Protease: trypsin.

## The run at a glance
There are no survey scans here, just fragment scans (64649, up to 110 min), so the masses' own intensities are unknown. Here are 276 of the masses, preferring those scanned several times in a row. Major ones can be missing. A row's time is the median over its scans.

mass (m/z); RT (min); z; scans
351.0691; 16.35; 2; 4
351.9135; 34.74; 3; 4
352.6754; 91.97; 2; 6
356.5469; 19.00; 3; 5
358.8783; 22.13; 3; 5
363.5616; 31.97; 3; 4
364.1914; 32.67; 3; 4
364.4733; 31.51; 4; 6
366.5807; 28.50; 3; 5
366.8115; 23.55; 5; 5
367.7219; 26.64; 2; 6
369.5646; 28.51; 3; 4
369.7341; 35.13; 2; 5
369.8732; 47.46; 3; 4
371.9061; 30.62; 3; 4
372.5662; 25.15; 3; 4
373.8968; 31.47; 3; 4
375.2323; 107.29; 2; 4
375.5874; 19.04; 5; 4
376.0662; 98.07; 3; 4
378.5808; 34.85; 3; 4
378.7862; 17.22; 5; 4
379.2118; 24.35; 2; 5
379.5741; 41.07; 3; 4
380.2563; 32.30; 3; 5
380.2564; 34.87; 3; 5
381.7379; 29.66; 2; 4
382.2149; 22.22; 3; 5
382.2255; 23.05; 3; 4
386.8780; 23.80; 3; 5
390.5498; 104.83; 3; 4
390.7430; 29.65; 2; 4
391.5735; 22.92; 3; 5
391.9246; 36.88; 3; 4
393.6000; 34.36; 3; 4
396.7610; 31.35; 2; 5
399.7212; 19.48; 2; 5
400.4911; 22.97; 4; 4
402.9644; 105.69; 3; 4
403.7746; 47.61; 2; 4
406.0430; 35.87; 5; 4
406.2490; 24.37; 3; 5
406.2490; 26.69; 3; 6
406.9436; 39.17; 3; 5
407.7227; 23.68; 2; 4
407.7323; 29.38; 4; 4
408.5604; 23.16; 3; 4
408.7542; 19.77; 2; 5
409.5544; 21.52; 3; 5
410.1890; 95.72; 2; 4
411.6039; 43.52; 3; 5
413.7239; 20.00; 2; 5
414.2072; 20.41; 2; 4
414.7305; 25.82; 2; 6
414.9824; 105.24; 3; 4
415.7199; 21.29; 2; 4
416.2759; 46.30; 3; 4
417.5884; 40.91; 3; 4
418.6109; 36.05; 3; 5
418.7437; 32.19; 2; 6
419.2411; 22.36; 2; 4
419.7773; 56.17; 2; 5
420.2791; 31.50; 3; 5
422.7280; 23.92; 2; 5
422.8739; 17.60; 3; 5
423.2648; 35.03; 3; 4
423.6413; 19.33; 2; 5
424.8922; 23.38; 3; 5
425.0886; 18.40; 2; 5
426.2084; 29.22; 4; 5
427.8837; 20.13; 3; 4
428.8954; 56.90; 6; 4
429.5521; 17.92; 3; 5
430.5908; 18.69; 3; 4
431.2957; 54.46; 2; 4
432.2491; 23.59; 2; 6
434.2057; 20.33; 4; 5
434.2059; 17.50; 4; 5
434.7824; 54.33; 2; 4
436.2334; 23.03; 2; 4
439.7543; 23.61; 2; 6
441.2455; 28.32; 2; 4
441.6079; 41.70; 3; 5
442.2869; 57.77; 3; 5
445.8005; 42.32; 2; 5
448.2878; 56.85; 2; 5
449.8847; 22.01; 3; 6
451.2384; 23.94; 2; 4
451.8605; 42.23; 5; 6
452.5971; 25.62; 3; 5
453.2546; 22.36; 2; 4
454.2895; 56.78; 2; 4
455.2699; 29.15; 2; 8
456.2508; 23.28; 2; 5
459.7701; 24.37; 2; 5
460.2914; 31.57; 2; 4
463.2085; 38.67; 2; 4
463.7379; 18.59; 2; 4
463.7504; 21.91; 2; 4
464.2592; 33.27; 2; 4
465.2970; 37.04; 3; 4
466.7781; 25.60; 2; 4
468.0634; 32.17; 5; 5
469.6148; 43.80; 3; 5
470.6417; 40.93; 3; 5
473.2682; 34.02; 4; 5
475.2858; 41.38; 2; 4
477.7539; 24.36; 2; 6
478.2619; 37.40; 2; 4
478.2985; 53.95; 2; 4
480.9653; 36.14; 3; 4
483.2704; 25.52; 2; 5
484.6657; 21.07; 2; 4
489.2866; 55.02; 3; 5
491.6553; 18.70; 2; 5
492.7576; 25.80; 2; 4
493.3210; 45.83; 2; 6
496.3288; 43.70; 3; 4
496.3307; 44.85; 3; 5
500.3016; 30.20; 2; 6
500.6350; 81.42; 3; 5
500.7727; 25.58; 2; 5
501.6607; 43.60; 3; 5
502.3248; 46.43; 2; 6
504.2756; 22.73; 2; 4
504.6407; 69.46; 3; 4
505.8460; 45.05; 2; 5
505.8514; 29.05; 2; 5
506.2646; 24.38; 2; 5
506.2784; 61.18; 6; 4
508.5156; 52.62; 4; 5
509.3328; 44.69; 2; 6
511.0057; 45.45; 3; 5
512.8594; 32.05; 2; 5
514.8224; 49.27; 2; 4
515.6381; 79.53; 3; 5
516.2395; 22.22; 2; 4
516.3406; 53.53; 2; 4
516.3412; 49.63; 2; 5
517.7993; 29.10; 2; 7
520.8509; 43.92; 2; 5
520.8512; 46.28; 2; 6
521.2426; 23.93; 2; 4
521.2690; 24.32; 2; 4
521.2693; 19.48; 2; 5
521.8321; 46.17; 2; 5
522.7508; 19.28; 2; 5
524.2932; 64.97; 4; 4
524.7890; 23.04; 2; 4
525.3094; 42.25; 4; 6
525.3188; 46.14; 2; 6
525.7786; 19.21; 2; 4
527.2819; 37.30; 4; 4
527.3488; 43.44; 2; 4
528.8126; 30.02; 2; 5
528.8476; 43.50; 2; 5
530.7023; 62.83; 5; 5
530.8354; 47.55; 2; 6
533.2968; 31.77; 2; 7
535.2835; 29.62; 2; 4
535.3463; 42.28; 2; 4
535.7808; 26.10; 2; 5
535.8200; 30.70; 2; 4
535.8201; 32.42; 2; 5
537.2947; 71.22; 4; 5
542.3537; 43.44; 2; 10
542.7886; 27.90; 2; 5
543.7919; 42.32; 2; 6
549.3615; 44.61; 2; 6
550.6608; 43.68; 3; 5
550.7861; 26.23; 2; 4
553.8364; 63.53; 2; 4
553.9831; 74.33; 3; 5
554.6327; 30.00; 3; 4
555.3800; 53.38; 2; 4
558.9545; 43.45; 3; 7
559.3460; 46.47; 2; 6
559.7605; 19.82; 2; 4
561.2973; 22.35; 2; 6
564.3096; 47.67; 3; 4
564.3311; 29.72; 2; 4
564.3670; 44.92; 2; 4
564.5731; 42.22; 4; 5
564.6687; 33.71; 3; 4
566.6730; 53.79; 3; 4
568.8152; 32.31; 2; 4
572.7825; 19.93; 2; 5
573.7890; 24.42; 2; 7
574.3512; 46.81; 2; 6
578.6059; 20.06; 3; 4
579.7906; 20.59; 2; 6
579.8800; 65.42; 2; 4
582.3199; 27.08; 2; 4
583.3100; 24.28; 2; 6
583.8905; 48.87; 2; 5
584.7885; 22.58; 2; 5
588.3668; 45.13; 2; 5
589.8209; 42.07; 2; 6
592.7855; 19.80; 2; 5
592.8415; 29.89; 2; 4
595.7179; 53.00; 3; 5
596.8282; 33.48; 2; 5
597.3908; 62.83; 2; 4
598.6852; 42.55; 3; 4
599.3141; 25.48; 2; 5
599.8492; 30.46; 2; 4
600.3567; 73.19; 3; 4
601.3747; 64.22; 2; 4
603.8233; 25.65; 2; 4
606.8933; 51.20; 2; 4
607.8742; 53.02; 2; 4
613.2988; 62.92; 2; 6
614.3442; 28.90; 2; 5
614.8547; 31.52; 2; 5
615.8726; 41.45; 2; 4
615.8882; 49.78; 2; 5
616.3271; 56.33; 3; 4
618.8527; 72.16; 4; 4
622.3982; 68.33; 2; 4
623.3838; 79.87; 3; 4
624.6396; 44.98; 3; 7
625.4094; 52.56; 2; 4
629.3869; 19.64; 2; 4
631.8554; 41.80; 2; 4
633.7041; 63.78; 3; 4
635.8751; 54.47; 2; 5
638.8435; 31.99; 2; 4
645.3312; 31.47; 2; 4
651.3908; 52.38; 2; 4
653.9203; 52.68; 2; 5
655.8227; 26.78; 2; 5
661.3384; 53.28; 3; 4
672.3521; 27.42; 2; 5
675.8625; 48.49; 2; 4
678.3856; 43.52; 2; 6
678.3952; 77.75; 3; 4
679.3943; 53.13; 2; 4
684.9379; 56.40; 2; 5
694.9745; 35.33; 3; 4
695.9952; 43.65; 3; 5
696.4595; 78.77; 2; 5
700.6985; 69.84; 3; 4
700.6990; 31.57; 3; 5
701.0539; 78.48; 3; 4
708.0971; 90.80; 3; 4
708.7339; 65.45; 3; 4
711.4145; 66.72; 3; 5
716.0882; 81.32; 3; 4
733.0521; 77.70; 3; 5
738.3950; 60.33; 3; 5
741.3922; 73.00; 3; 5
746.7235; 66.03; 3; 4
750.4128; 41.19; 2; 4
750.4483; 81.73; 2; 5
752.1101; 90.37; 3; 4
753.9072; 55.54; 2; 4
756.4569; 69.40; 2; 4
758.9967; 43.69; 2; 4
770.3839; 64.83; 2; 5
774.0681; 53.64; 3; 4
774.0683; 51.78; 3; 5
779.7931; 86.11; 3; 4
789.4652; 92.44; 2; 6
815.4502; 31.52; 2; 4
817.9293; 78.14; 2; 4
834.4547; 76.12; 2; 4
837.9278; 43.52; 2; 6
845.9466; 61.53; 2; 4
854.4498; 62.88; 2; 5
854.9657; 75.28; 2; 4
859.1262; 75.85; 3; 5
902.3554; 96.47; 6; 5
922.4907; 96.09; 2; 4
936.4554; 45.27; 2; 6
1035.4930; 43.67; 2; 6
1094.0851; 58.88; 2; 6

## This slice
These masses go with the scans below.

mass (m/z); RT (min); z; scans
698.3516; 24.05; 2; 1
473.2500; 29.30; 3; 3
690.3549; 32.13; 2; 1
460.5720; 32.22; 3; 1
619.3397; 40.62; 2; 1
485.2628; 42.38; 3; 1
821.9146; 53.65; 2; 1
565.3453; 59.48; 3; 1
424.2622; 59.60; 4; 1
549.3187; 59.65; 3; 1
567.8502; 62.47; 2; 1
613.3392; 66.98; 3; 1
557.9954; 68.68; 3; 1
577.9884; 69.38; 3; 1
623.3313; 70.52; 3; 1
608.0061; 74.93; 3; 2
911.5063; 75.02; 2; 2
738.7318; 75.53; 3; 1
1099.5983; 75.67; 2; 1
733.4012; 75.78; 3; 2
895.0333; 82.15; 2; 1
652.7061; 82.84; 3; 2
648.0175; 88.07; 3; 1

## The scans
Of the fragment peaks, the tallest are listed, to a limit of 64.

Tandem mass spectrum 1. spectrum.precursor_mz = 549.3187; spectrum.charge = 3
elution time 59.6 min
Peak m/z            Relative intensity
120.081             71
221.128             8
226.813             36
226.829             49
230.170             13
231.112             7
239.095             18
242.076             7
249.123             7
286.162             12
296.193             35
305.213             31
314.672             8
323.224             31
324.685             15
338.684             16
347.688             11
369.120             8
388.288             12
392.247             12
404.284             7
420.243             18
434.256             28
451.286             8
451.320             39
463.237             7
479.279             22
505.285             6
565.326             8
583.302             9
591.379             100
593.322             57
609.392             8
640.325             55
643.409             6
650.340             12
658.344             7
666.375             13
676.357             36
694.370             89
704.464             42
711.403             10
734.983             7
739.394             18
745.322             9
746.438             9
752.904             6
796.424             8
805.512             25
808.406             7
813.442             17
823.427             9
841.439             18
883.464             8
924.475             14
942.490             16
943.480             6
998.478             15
Matches: {"[TMTpro]-SSNTFTLGT[Dehydrated]K[TMTpro]": "85%"}
Fragment annotation:
ion	m/z
y1	451.320
y3	591.379
y3^2	296.193
y4	704.464
y5	805.512
b1	392.247
b2	479.279
b3	593.322
b4	694.370
b5	841.439
b6	942.490
b4-H2O	676.357
b5-H2O	823.427
b6-H2O	924.475
a2	451.286
a3	565.326
a4	666.375
a5	813.442
int(TF-CO)	221.128
int(TF-H2O)	231.112
int(TF)	249.123
F immonium	120.081
cleaved tag	305.213

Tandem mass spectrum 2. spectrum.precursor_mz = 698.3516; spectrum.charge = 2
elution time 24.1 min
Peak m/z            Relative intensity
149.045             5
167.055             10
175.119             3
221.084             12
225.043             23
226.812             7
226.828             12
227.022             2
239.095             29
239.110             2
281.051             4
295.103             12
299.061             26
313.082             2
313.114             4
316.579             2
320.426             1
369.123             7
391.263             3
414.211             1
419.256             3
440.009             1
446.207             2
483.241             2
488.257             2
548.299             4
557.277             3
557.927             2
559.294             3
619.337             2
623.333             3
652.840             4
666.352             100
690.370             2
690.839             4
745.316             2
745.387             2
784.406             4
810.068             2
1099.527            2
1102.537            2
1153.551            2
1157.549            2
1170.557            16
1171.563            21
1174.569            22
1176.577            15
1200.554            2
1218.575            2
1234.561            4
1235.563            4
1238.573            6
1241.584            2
Matches: {"[TMTpro]-NEAAM[Oxidation]AGGGAAR": "90%"}
Fragment annotation:
ion	m/z
y1	175.119
y6	488.257
y7	559.294
b1	419.256
b2	548.299
b3	619.337
b4	690.370
y5-NH3	414.211
y10-CH4SO	784.406
a1	391.263
precursor-CH4SO^2	666.352

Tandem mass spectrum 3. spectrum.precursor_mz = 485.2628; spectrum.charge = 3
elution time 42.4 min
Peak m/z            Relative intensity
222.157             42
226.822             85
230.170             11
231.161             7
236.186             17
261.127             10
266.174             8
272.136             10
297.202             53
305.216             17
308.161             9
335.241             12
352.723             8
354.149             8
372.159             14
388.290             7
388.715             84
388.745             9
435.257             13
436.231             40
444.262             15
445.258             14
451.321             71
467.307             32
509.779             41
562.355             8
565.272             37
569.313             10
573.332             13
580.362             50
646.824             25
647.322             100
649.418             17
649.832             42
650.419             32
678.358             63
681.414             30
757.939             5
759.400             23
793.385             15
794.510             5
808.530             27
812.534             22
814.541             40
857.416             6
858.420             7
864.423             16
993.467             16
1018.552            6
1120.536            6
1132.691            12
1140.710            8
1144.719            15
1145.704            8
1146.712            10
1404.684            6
Matches: {"[TMTpro]-READIEFNR": "99%"}
Fragment annotation:
ion	m/z
y3	436.231
y4	565.272
y5	678.358
y6	793.385
y7	864.423
y8	993.467
b1^2	231.161
b4^2	388.715
b5^2	445.258
b6	1018.552
b6^2	509.779
y2-NH3	272.136
b2-NH3	573.332
b4-NH3	759.400
cleaved tag	305.216

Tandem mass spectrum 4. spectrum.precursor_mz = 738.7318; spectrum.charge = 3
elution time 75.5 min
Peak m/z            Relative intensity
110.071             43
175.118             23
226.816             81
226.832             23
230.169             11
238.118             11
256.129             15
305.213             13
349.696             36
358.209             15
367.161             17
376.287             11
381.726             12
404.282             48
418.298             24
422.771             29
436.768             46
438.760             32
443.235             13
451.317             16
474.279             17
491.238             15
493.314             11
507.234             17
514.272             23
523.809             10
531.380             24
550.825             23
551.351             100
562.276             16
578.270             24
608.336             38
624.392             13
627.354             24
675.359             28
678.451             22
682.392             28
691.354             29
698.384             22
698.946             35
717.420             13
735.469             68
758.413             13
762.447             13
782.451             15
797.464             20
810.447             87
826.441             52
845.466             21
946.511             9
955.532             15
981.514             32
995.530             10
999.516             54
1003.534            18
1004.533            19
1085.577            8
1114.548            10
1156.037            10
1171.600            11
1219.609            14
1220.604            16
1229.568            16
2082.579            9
Matches: {"[TMTpro]-ILFGHLDDP[Oxidation]QNQELVR": "75%"}
Fragment annotation:
ion	m/z
y1	175.118
y6	758.413
y8	999.516
y9	1114.548
y10	1229.568
b1	418.298
b2	531.380
b3	678.451
b4	735.469
b5^2	436.768
b6^2	493.314
b7^2	550.825
b8^2	608.336
y8-H2O	981.514
H immonium	110.071
cleaved tag	305.213

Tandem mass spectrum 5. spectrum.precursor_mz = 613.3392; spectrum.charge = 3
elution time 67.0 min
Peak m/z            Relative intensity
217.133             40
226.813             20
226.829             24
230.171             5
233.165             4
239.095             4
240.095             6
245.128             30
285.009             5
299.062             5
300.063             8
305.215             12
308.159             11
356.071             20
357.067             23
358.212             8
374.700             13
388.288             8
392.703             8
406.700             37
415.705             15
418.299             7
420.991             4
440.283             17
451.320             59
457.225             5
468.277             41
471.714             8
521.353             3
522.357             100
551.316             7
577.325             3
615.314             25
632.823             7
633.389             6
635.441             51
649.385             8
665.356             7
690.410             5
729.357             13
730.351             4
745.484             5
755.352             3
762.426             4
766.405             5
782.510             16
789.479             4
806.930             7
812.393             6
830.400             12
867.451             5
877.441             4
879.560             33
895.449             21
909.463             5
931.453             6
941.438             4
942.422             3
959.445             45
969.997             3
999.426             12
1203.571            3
Matches: {"[TMTpro]-YM[Oxidation]NTEPFLAK[TMTpro]": "99%"}
Fragment annotation:
ion	m/z
y1	451.320
y2	522.357
y3	635.441
y4	782.510
y5	879.560
y5^2	440.283
b1	468.277
b2	615.314
b3	729.357
b4	830.400
b5	959.445
b7	1203.571
b2-CH4SO	551.316
b3-CH4SO	665.356
b4-CH4SO	766.405
b4-H2O	812.393
b5-CH4SO	895.449
b5-H2O	941.438
b5-NH3	942.422
a5	931.453
int(PF-CO)	217.133
int(PF)	245.128
int(PFL)	358.212
cleaved tag	305.215

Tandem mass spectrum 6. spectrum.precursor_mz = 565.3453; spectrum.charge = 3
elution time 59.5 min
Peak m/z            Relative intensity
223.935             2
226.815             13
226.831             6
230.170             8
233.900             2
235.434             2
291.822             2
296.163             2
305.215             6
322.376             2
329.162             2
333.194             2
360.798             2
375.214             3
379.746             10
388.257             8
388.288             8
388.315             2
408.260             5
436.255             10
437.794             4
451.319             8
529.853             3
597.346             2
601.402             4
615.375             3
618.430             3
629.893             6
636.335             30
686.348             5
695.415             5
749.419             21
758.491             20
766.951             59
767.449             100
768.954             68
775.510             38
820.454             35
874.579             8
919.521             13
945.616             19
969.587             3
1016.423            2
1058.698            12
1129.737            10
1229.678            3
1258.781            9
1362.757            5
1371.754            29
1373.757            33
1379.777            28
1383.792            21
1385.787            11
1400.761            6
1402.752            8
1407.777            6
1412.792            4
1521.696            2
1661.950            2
Matches: {"[TMTpro]-MEALAVPAK[TMTpro]R": "99%"}
Fragment annotation:
ion	m/z
y4	775.510
y4^2	388.257
y5	874.579
y5^2	437.794
y6	945.616
y7	1058.698
y7^2	529.853
y8	1129.737
y9	1258.781
y9^2	629.893
b1	436.255
b3	636.335
b4	749.419
b5	820.454
b6	919.521
y4-NH3	758.491
y4-NH3^2	379.746
a1	408.260
int(PAK[TMTpro])	601.402
cleaved tag	305.215

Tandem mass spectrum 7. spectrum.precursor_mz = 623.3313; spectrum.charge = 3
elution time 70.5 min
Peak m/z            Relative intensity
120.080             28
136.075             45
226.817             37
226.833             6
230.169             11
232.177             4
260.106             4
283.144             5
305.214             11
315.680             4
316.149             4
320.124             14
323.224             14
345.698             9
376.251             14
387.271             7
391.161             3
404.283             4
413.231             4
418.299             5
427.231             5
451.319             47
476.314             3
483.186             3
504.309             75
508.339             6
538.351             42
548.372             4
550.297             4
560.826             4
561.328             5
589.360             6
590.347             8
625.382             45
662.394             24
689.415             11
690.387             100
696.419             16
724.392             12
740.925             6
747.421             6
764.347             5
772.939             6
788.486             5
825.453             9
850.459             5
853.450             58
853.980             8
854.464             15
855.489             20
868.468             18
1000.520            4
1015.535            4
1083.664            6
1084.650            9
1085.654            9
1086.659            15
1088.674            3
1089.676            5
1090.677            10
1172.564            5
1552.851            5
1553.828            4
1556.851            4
Matches: {"[TMTpro]-AQWYFGDASSK[TMTpro]": "99%"}
Fragment annotation:
ion	m/z
y1	451.319
y2	538.351
y3	625.382
y4	696.419
y6	868.468
y7	1015.535
b1	376.251
b2	504.309
b3	690.387
b4	853.450
b5	1000.520
b7	1172.564
y6-H2O	850.459
a2	476.314
a3	662.394
a4	825.453
int(FGD)	320.124
int(FGDA)	391.161
int(YFGD)	483.186
F immonium	120.080
Y immonium	136.075
cleaved tag	305.214

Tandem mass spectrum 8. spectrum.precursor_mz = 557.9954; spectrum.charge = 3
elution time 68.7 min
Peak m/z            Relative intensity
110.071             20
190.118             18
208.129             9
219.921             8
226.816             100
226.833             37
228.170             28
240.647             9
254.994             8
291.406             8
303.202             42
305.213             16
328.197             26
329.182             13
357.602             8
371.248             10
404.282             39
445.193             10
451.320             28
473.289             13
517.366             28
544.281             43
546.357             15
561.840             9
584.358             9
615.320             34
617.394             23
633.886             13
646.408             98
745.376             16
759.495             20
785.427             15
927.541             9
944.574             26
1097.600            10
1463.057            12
Matches: unassigned

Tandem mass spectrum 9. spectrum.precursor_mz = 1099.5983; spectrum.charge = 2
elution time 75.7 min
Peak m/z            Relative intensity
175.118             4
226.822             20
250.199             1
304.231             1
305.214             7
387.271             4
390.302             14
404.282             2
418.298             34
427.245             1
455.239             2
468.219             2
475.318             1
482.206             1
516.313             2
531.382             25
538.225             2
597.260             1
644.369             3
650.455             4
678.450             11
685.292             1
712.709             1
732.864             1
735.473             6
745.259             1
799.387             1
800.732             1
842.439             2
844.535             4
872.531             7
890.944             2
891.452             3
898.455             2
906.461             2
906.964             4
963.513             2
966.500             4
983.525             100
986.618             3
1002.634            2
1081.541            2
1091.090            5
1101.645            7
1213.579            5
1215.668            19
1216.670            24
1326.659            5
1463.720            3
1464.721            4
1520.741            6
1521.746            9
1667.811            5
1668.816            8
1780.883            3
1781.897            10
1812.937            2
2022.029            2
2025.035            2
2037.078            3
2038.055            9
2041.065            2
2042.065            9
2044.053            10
Matches: {"[TMTpro]-ILFGHLDDPQNQELVR": "99%"}
Fragment annotation:
ion	m/z
y1	175.118
y3	387.271
y4	516.313
y5	644.369
y8	983.525
y10	1213.579
y11	1326.659
y12	1463.720
y13	1520.741
y14	1667.811
y15	1780.883
y15^2	890.944
b1	418.298
b2	531.382
b3	678.450
b4	735.473
b5	872.531
b8	1215.668
b13^2	906.461
y8-NH3	966.500
a1	390.302
a3	650.455
a5	844.535
precursor-NH3^2	1091.090
int(LFGH)	455.239
int(PQNQ)	468.219
int(PQNQE)	597.260
cleaved tag	305.214
y15^2 iso1	891.452
b13^2 iso1	906.964
b8 iso1	1216.670
y12 iso1	1464.721
y13 iso1	1521.746
y14 iso1	1668.816

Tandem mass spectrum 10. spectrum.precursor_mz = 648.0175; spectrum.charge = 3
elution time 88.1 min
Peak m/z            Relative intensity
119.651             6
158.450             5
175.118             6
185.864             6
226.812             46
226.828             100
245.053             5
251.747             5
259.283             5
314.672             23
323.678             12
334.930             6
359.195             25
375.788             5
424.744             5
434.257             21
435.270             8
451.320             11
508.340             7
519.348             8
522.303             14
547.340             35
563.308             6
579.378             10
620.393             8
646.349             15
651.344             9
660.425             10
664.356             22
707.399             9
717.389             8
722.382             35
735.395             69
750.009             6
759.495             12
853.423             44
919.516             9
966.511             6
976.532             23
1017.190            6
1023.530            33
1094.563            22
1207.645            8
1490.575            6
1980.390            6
Matches: {"[TMTpro]-NGSTAIAGIMAESFLR": "99%"}
Fragment annotation:
ion	m/z
y1	175.118
y3	435.270
y4	522.303
y5	651.344
y6	722.382
y7	853.423
y8	966.511
y9	1023.530
y10	1094.563
y11	1207.645
b3	563.308
b4	664.356
b5	735.395
b7	919.516
b8	976.532
b4-H2O	646.349
b5-H2O	717.389
a5	707.399

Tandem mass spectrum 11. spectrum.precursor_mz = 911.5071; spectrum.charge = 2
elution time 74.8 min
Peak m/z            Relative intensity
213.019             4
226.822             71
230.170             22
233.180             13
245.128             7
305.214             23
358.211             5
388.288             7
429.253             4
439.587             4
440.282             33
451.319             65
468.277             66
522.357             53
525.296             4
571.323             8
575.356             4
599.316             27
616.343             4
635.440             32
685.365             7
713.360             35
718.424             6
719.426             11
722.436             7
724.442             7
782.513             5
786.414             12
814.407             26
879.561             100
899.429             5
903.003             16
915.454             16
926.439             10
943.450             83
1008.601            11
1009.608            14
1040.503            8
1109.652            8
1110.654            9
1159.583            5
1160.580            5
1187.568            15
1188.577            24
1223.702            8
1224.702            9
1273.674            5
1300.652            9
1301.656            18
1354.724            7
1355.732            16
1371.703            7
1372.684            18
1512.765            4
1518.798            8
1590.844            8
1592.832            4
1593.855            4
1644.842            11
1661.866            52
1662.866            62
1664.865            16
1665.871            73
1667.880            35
Compared with scan 5, this peptide measures about 16.00 Da lighter. Recurring here: scan 5's b1, y1, y2, y3, y4, y5 and y5^2. Moved by the same mass: that scan's b2 to 599.316, b3 to 713.360, b4 to 814.407, b5 to 943.450, b7 to 1187.568.
Matches: {"[TMTpro]-YMNTEPFLAK[TMTpro]": "99%"}
Fragment annotation:
ion	m/z
y1	451.319
y2	522.357
y3	635.440
y4	782.513
y5	879.561
y5^2	440.282
y6	1008.601
y7	1109.652
y8	1223.702
y9	1354.724
b1	468.277
b2	599.316
b3	713.360
b4	814.407
b5	943.450
b6	1040.503
b7	1187.568
b8	1300.652
b9	1371.703
a2	571.323
a3	685.365
a4	786.414
a5	915.454
a7	1159.583
int(PF)	245.128
int(PFL)	358.211
cleaved tag	305.214
y7 iso1	1110.654
a7 iso1	1160.580
y8 iso1	1224.702

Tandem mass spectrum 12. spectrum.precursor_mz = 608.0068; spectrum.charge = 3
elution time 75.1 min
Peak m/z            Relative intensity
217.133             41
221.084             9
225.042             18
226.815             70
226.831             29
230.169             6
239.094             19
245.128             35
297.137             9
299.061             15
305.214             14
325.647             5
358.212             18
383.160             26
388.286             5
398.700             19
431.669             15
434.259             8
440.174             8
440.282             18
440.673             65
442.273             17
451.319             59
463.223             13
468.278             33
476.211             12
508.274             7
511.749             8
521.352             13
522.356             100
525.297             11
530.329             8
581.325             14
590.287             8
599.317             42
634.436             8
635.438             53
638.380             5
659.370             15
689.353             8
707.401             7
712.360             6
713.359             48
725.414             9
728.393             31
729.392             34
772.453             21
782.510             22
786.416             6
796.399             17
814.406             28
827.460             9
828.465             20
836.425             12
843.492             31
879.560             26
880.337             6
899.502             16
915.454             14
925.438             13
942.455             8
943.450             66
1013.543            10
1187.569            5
The same neutral mass as scan 11, at another charge and at about the same time. Recurring here: that scan's b5, b7, y1, y2, y3, y4, y5 and y5^2.
Matches: {"[TMTpro]-YMNTEPFLAK[TMTpro]": "99%"}
Fragment annotation:
ion	m/z
y1	451.319
y2	522.356
y3	635.438
y4	782.510
y5	879.560
y5^2	440.282
b1	468.278
b2	599.317
b3	713.359
b4	814.406
b5	943.450
b7	1187.569
b4-H2O	796.399
b5-H2O	925.438
a4	786.416
a5	915.454
int(PFL)	358.212
cleaved tag	305.214
Likely interfering peptide: [TMTpro]-GYLSPYFVTNAER, charge 3, m/z 607.65; its peaks: b2 525.297, y5 590.287, b3 638.380, y6 689.353, b4 725.414, y7 836.425

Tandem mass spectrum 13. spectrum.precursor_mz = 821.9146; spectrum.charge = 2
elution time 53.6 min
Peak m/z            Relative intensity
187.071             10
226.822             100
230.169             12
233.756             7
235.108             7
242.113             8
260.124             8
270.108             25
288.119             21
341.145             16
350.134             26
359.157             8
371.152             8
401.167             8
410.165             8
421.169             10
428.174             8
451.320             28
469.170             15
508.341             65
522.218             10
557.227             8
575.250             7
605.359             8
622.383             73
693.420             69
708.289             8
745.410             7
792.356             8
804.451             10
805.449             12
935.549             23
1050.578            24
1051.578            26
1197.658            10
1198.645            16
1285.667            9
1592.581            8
Matches: {"GETASFDIEANGK[TMTpro]": "99%"}
Fragment annotation:
ion	m/z
y1	451.320
y2	508.341
y3	622.383
y4	693.420
y6	935.549
y7	1050.578
y8	1197.658
b2	187.071
b3	288.119
b4	359.157
b7	708.289
y3-NH3	605.359
y5-H2O	804.451
b3-H2O	270.108
b4-H2O	341.145
b5-H2O	428.174
b6-H2O	575.250
a3	260.124
int(SF)	235.108
int(SFD)	350.134
int(ASFD)	421.169
y7 iso1	1051.578

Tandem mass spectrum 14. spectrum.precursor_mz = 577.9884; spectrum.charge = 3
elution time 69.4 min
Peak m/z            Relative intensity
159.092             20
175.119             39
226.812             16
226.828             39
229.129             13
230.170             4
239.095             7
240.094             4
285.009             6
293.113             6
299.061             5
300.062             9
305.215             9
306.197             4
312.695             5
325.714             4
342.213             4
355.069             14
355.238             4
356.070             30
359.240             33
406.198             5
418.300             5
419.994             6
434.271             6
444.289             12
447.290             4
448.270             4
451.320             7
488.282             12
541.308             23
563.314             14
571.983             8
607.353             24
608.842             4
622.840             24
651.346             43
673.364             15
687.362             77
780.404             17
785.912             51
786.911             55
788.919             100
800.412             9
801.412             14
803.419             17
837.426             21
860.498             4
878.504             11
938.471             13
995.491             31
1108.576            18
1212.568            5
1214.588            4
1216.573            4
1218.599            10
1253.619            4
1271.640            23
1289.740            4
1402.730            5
Matches: {"[TMTpro]-RYLGTWYEIAR": "99%"}
Fragment annotation:
ion	m/z
y1	175.119
y3	359.240
y4	488.282
y5	651.346
y6	837.426
y7	938.471
y8	995.491
y9	1108.576
y10	1271.640
b2^2	312.695
b5^2	448.270
b6^2	541.308
b7^2	622.840
b8^2	687.362
y2-NH3	229.129
y3-NH3	342.213
y10-H2O	1253.619
b2-NH3	607.353
b5-NH3	878.504
precursor-H2O^3	571.983
int(YE)	293.113
int(YEI)	406.198
W immonium	159.092
cleaved tag	305.215

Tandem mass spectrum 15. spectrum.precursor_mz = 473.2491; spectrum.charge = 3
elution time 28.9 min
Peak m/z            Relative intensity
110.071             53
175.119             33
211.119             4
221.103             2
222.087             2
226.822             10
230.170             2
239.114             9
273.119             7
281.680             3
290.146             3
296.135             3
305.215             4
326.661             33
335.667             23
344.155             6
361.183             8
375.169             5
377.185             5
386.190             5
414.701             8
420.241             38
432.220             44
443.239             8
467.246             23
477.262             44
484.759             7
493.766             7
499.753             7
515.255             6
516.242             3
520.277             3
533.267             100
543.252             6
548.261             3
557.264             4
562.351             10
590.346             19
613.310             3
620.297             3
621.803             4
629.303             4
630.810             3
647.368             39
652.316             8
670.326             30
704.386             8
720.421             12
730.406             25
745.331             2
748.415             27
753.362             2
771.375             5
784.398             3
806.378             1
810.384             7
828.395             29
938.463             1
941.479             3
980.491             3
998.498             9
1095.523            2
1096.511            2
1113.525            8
Matches: {"[TMTpro]-DGIGTHTAADR": "99%"}
Fragment annotation:
ion	m/z
y1	175.119
y2	290.146
y3	361.183
y4	432.220
y5	533.267
y6	670.326
y6^2	335.667
y7	771.375
y7^2	386.190
y8	828.395
y8^2	414.701
y9	941.479
y10	998.498
y10^2	499.753
b1	420.241
b2	477.262
b3	590.346
b4	647.368
b5	748.415
b6^2	443.239
b7^2	493.766
y2-NH3	273.119
y3-NH3	344.155
y5-H2O	515.255
y5-NH3	516.242
y6-H2O	652.316
y6-H2O^2	326.661
y7-H2O	753.362
y7-H2O^2	377.185
y8-H2O	810.384
y10-H2O	980.491
b5-H2O	730.406
b7-H2O^2	484.759
b8-H2O^2	520.277
b10-H2O^2	613.310
a3	562.351
a5	720.421
precursor-H2O^3	467.246
int(TH-CO)	211.119
int(TH-H2O)	221.103
int(TH)	239.114
int(GTH)	296.135
H immonium	110.071
cleaved tag	305.215

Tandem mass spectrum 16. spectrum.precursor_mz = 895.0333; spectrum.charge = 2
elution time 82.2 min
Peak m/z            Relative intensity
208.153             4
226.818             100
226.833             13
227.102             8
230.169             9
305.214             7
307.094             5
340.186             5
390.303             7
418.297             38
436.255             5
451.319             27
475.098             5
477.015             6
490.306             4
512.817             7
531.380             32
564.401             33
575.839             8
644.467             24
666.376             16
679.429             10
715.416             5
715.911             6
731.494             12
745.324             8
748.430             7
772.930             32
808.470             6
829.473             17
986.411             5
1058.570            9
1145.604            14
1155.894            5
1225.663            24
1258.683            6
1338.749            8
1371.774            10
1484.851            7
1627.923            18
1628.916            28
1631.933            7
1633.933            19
Matches: {"[TMTpro]-LLISSYEDIK[TMTpro]": "99%"}
Fragment annotation:
ion	m/z
y1	451.319
y2	564.401
y3	679.429
y4	808.470
y6	1058.570
y7	1145.604
y8	1258.683
y9	1371.774
b1	418.297
b2	531.380
b3	644.467
b4	731.494
b8	1225.663
b9	1338.749
a1	390.303
cleaved tag	305.214

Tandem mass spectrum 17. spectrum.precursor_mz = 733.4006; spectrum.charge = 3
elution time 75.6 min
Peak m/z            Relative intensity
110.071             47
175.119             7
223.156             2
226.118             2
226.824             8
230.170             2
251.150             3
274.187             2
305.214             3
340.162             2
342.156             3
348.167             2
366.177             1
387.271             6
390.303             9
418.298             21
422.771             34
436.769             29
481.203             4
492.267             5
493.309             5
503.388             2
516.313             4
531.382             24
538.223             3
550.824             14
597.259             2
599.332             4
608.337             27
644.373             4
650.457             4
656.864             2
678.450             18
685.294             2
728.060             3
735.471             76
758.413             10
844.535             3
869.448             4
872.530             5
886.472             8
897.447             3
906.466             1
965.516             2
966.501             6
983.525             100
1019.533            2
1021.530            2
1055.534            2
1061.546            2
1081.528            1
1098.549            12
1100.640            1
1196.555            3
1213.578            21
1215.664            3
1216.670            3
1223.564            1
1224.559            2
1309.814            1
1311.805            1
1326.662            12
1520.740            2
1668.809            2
Same neutral mass as scan 9, at another charge and at about the same time. The peaks in common include that scan's y1, y3, y4, y5, y8, y10, y11 and y13.
Matches: {"[TMTpro]-ILFGHLDDPQNQELVR": "99%"}
Fragment annotation:
ion	m/z
y1	175.119
y2	274.187
y3	387.271
y4	516.313
y5	644.373
y6	758.413
y7	886.472
y8	983.525
y8^2	492.267
y9	1098.549
y10	1213.578
y11	1326.662
y13	1520.740
b1	418.298
b2	531.382
b3	678.450
b4	735.471
b5	872.530
b5^2	436.769
b6^2	493.309
b7	1100.640
b7^2	550.824
b8	1215.664
b8^2	608.337
b9^2	656.864
b13^2	906.466
y7-NH3	869.448
y8-H2O	965.516
y8-NH3	966.501
y9-NH3	1081.528
y10-NH3	1196.555
b8-H2O^2	599.332
a1	390.303
a2	503.388
a3	650.457
a5	844.535
int(HL-CO)	223.156
int(PQ)	226.118
int(HL)	251.150
int(PQN)	340.162
int(FGH)	342.156
int(HLD)	366.177
int(HLDD)	481.203
int(PQNQE)	597.259
H immonium	110.071
cleaved tag	305.214
b8 iso1	1216.670

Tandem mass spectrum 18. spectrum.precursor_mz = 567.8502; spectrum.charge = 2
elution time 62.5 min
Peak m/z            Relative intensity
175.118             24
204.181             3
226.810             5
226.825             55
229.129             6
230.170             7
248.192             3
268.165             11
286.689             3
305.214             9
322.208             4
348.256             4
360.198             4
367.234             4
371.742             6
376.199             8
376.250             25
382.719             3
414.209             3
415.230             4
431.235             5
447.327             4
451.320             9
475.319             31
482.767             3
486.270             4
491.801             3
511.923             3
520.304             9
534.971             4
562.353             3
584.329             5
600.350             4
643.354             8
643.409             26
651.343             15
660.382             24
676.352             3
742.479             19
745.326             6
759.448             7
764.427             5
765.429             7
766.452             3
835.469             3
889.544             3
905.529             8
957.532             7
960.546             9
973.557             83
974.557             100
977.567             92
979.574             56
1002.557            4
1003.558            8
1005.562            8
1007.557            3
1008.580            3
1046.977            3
Matches: {"[TMTpro]-AVPAVFAR": "90%"}
Fragment annotation:
ion	m/z
y1	175.118
y6	660.382
y7	759.448
b1	376.250
b2	475.319
b4	643.409
b5	742.479
b6	889.544
y2-NH3	229.129
y3-NH3	376.199
y6-NH3	643.354
a1	348.256
a2	447.327
int(VPA)	268.165
int(VPAV)	367.234
int(PAVF)	415.230
int(PAVFA)	486.270
cleaved tag	305.214

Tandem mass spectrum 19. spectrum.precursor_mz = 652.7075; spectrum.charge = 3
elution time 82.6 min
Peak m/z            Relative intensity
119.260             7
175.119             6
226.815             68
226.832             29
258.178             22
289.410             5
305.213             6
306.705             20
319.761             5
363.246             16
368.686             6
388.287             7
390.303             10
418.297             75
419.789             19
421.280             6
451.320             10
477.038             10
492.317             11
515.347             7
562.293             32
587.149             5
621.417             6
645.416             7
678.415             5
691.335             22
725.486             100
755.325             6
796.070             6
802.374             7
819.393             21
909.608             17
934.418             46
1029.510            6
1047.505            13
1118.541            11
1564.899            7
Matches: {"[TMTpro]-LPPLIAIDQEGGSVSR": "99%"}
Fragment annotation:
ion	m/z
y1	175.119
y6	562.293
y7	691.335
y8	819.393
y9	934.418
y10	1047.505
y11	1118.541
b1	418.297
b2	515.347
b4	725.486
b6	909.608
y8-NH3	802.374
a1	390.303
int(PPLI)	421.280
int(PPLIA)	492.317
cleaved tag	305.213

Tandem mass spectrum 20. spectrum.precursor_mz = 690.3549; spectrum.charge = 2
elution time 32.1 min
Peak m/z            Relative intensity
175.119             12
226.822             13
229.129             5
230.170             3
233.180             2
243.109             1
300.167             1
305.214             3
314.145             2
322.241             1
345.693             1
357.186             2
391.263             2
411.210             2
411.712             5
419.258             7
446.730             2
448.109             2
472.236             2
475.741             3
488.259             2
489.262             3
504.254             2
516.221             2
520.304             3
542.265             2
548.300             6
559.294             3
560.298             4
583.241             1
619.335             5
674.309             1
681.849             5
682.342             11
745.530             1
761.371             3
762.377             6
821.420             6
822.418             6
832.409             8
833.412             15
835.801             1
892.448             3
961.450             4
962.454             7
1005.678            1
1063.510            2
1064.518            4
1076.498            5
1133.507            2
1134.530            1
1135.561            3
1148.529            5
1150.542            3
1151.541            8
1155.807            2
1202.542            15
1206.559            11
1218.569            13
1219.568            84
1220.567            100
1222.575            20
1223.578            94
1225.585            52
Relative to scan 2, the neutral mass is about 15.99 Da lighter. The peaks in common include scan 2's b1, b2, b3, y1, y6 and y7.
Matches: {"[TMTpro]-NEAAMAGGGAAR": "90%"}
Fragment annotation:
ion	m/z
y1	175.119
y6	488.259
y7	559.294
y9	761.371
y10	832.409
y11	961.450
b1	419.258
b2	548.300
b3	619.335
b5	821.420
b6	892.448
b9	1063.510
y2-NH3	229.129
y3-NH3	300.167
y4-NH3	357.186
y7-NH3	542.265
a1	391.263
a2	520.304
precursor-NH3^2	681.849
cleaved tag	305.214
b5 iso1	822.418

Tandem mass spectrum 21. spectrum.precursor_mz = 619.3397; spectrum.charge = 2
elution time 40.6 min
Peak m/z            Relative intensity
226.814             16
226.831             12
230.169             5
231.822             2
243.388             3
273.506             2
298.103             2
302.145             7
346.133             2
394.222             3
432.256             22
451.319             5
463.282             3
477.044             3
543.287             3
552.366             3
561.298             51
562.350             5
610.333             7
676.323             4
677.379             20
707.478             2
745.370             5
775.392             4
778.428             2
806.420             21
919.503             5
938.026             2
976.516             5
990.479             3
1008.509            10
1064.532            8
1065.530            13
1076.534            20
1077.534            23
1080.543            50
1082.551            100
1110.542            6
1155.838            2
Matches: {"[TMTpro]-GTVDELGSR": "99%"}
Fragment annotation:
ion	m/z
y4	432.256
y5	561.298
y6	676.323
y7	775.392
b2	463.282
b3	562.350
b4	677.379
b5	806.420
b6	919.503
b7	976.516
y3-NH3	302.145
y5-H2O	543.287
a5	778.428
precursor-H2O^2	610.333

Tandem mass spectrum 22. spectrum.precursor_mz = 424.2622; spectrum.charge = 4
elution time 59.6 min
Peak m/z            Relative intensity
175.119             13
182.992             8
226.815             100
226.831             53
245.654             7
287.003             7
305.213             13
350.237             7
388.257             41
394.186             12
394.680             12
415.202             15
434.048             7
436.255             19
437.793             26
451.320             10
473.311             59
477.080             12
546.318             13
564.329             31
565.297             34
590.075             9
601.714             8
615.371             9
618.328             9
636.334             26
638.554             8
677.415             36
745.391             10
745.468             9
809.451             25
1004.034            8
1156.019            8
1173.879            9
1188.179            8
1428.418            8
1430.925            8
The same neutral mass as scan 6, in a different charge state and at about the same time. Recurring here: scan 6's b1, b3, y4^2 and y5^2.
Matches: {"[TMTpro]-MEALAVPAK[TMTpro]R": "99%"}
Fragment annotation:
ion	m/z
y1	175.119
y4^2	388.257
y5^2	437.793
y6^2	473.311
b1	436.255
b2	565.297
b3	636.334
b3-H2O	618.328
cleaved tag	305.213

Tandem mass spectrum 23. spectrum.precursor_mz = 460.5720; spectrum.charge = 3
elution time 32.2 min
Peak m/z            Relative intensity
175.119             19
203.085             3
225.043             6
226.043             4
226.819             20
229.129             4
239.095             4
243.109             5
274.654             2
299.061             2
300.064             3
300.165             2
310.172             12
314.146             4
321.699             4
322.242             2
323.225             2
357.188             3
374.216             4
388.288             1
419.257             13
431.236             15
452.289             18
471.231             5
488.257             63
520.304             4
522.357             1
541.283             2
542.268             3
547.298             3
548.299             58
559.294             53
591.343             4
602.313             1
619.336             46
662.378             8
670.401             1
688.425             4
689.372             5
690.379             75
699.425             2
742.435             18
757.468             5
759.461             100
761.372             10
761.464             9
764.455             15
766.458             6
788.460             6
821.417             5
Same neutral mass as scan 20, at another charge and at about the same time. Recurring here: scan 20's b1, b2, b3, b5, y1, y6, y7 and y9.
Matches: {"[TMTpro]-NEAAMAGGGAAR": "99%"}
Fragment annotation:
ion	m/z
y1	175.119
y4	374.216
y5	431.236
y6	488.257
y7	559.294
y9	761.372
b1	419.257
b2	548.299
b3	619.336
b4	690.379
b5	821.417
y2-NH3	229.129
y3-NH3	300.165
y4-NH3	357.188
y6-NH3	471.231
y7-NH3	542.268
b3-NH3	602.313
a2	520.304
a3	591.343
a4	662.378
int(AM)	203.085
int(AGGG)	243.109

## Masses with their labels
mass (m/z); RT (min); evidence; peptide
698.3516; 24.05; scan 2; [TMTpro]-NEAAM[Oxidation]AGGGAAR
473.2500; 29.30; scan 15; [TMTpro]-DGIGTHTAADR
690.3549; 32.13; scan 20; [TMTpro]-NEAAMAGGGAAR
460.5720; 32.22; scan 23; [TMTpro]-NEAAMAGGGAAR
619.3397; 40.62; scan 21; [TMTpro]-GTVDELGSR
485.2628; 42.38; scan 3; [TMTpro]-READIEFNR
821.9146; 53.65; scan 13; GETASFDIEANGK[TMTpro]
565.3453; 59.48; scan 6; [TMTpro]-MEALAVPAK[TMTpro]R
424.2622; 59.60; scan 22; [TMTpro]-MEALAVPAK[TMTpro]R
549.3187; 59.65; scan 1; [TMTpro]-SSNTFTLGT[Dehydrated]K[TMTpro]
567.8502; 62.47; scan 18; [TMTpro]-AVPAVFAR
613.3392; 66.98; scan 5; [TMTpro]-YM[Oxidation]NTEPFLAK[TMTpro]
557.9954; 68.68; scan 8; unknown
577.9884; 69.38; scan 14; [TMTpro]-RYLGTWYEIAR
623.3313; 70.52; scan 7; [TMTpro]-AQWYFGDASSK[TMTpro]
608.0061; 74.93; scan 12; [TMTpro]-YMNTEPFLAK[TMTpro]
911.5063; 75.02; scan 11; [TMTpro]-YMNTEPFLAK[TMTpro]
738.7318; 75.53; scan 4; [TMTpro]-ILFGHLDDP[Oxidation]QNQELVR (uncertain)
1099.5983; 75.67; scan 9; [TMTpro]-ILFGHLDDPQNQELVR
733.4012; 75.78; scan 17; [TMTpro]-ILFGHLDDPQNQELVR
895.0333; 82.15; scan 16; [TMTpro]-LLISSYEDIK[TMTpro]
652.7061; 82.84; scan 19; [TMTpro]-LPPLIAIDQEGGSVSR
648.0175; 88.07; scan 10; [TMTpro]-NGSTAIAGIMAESFLR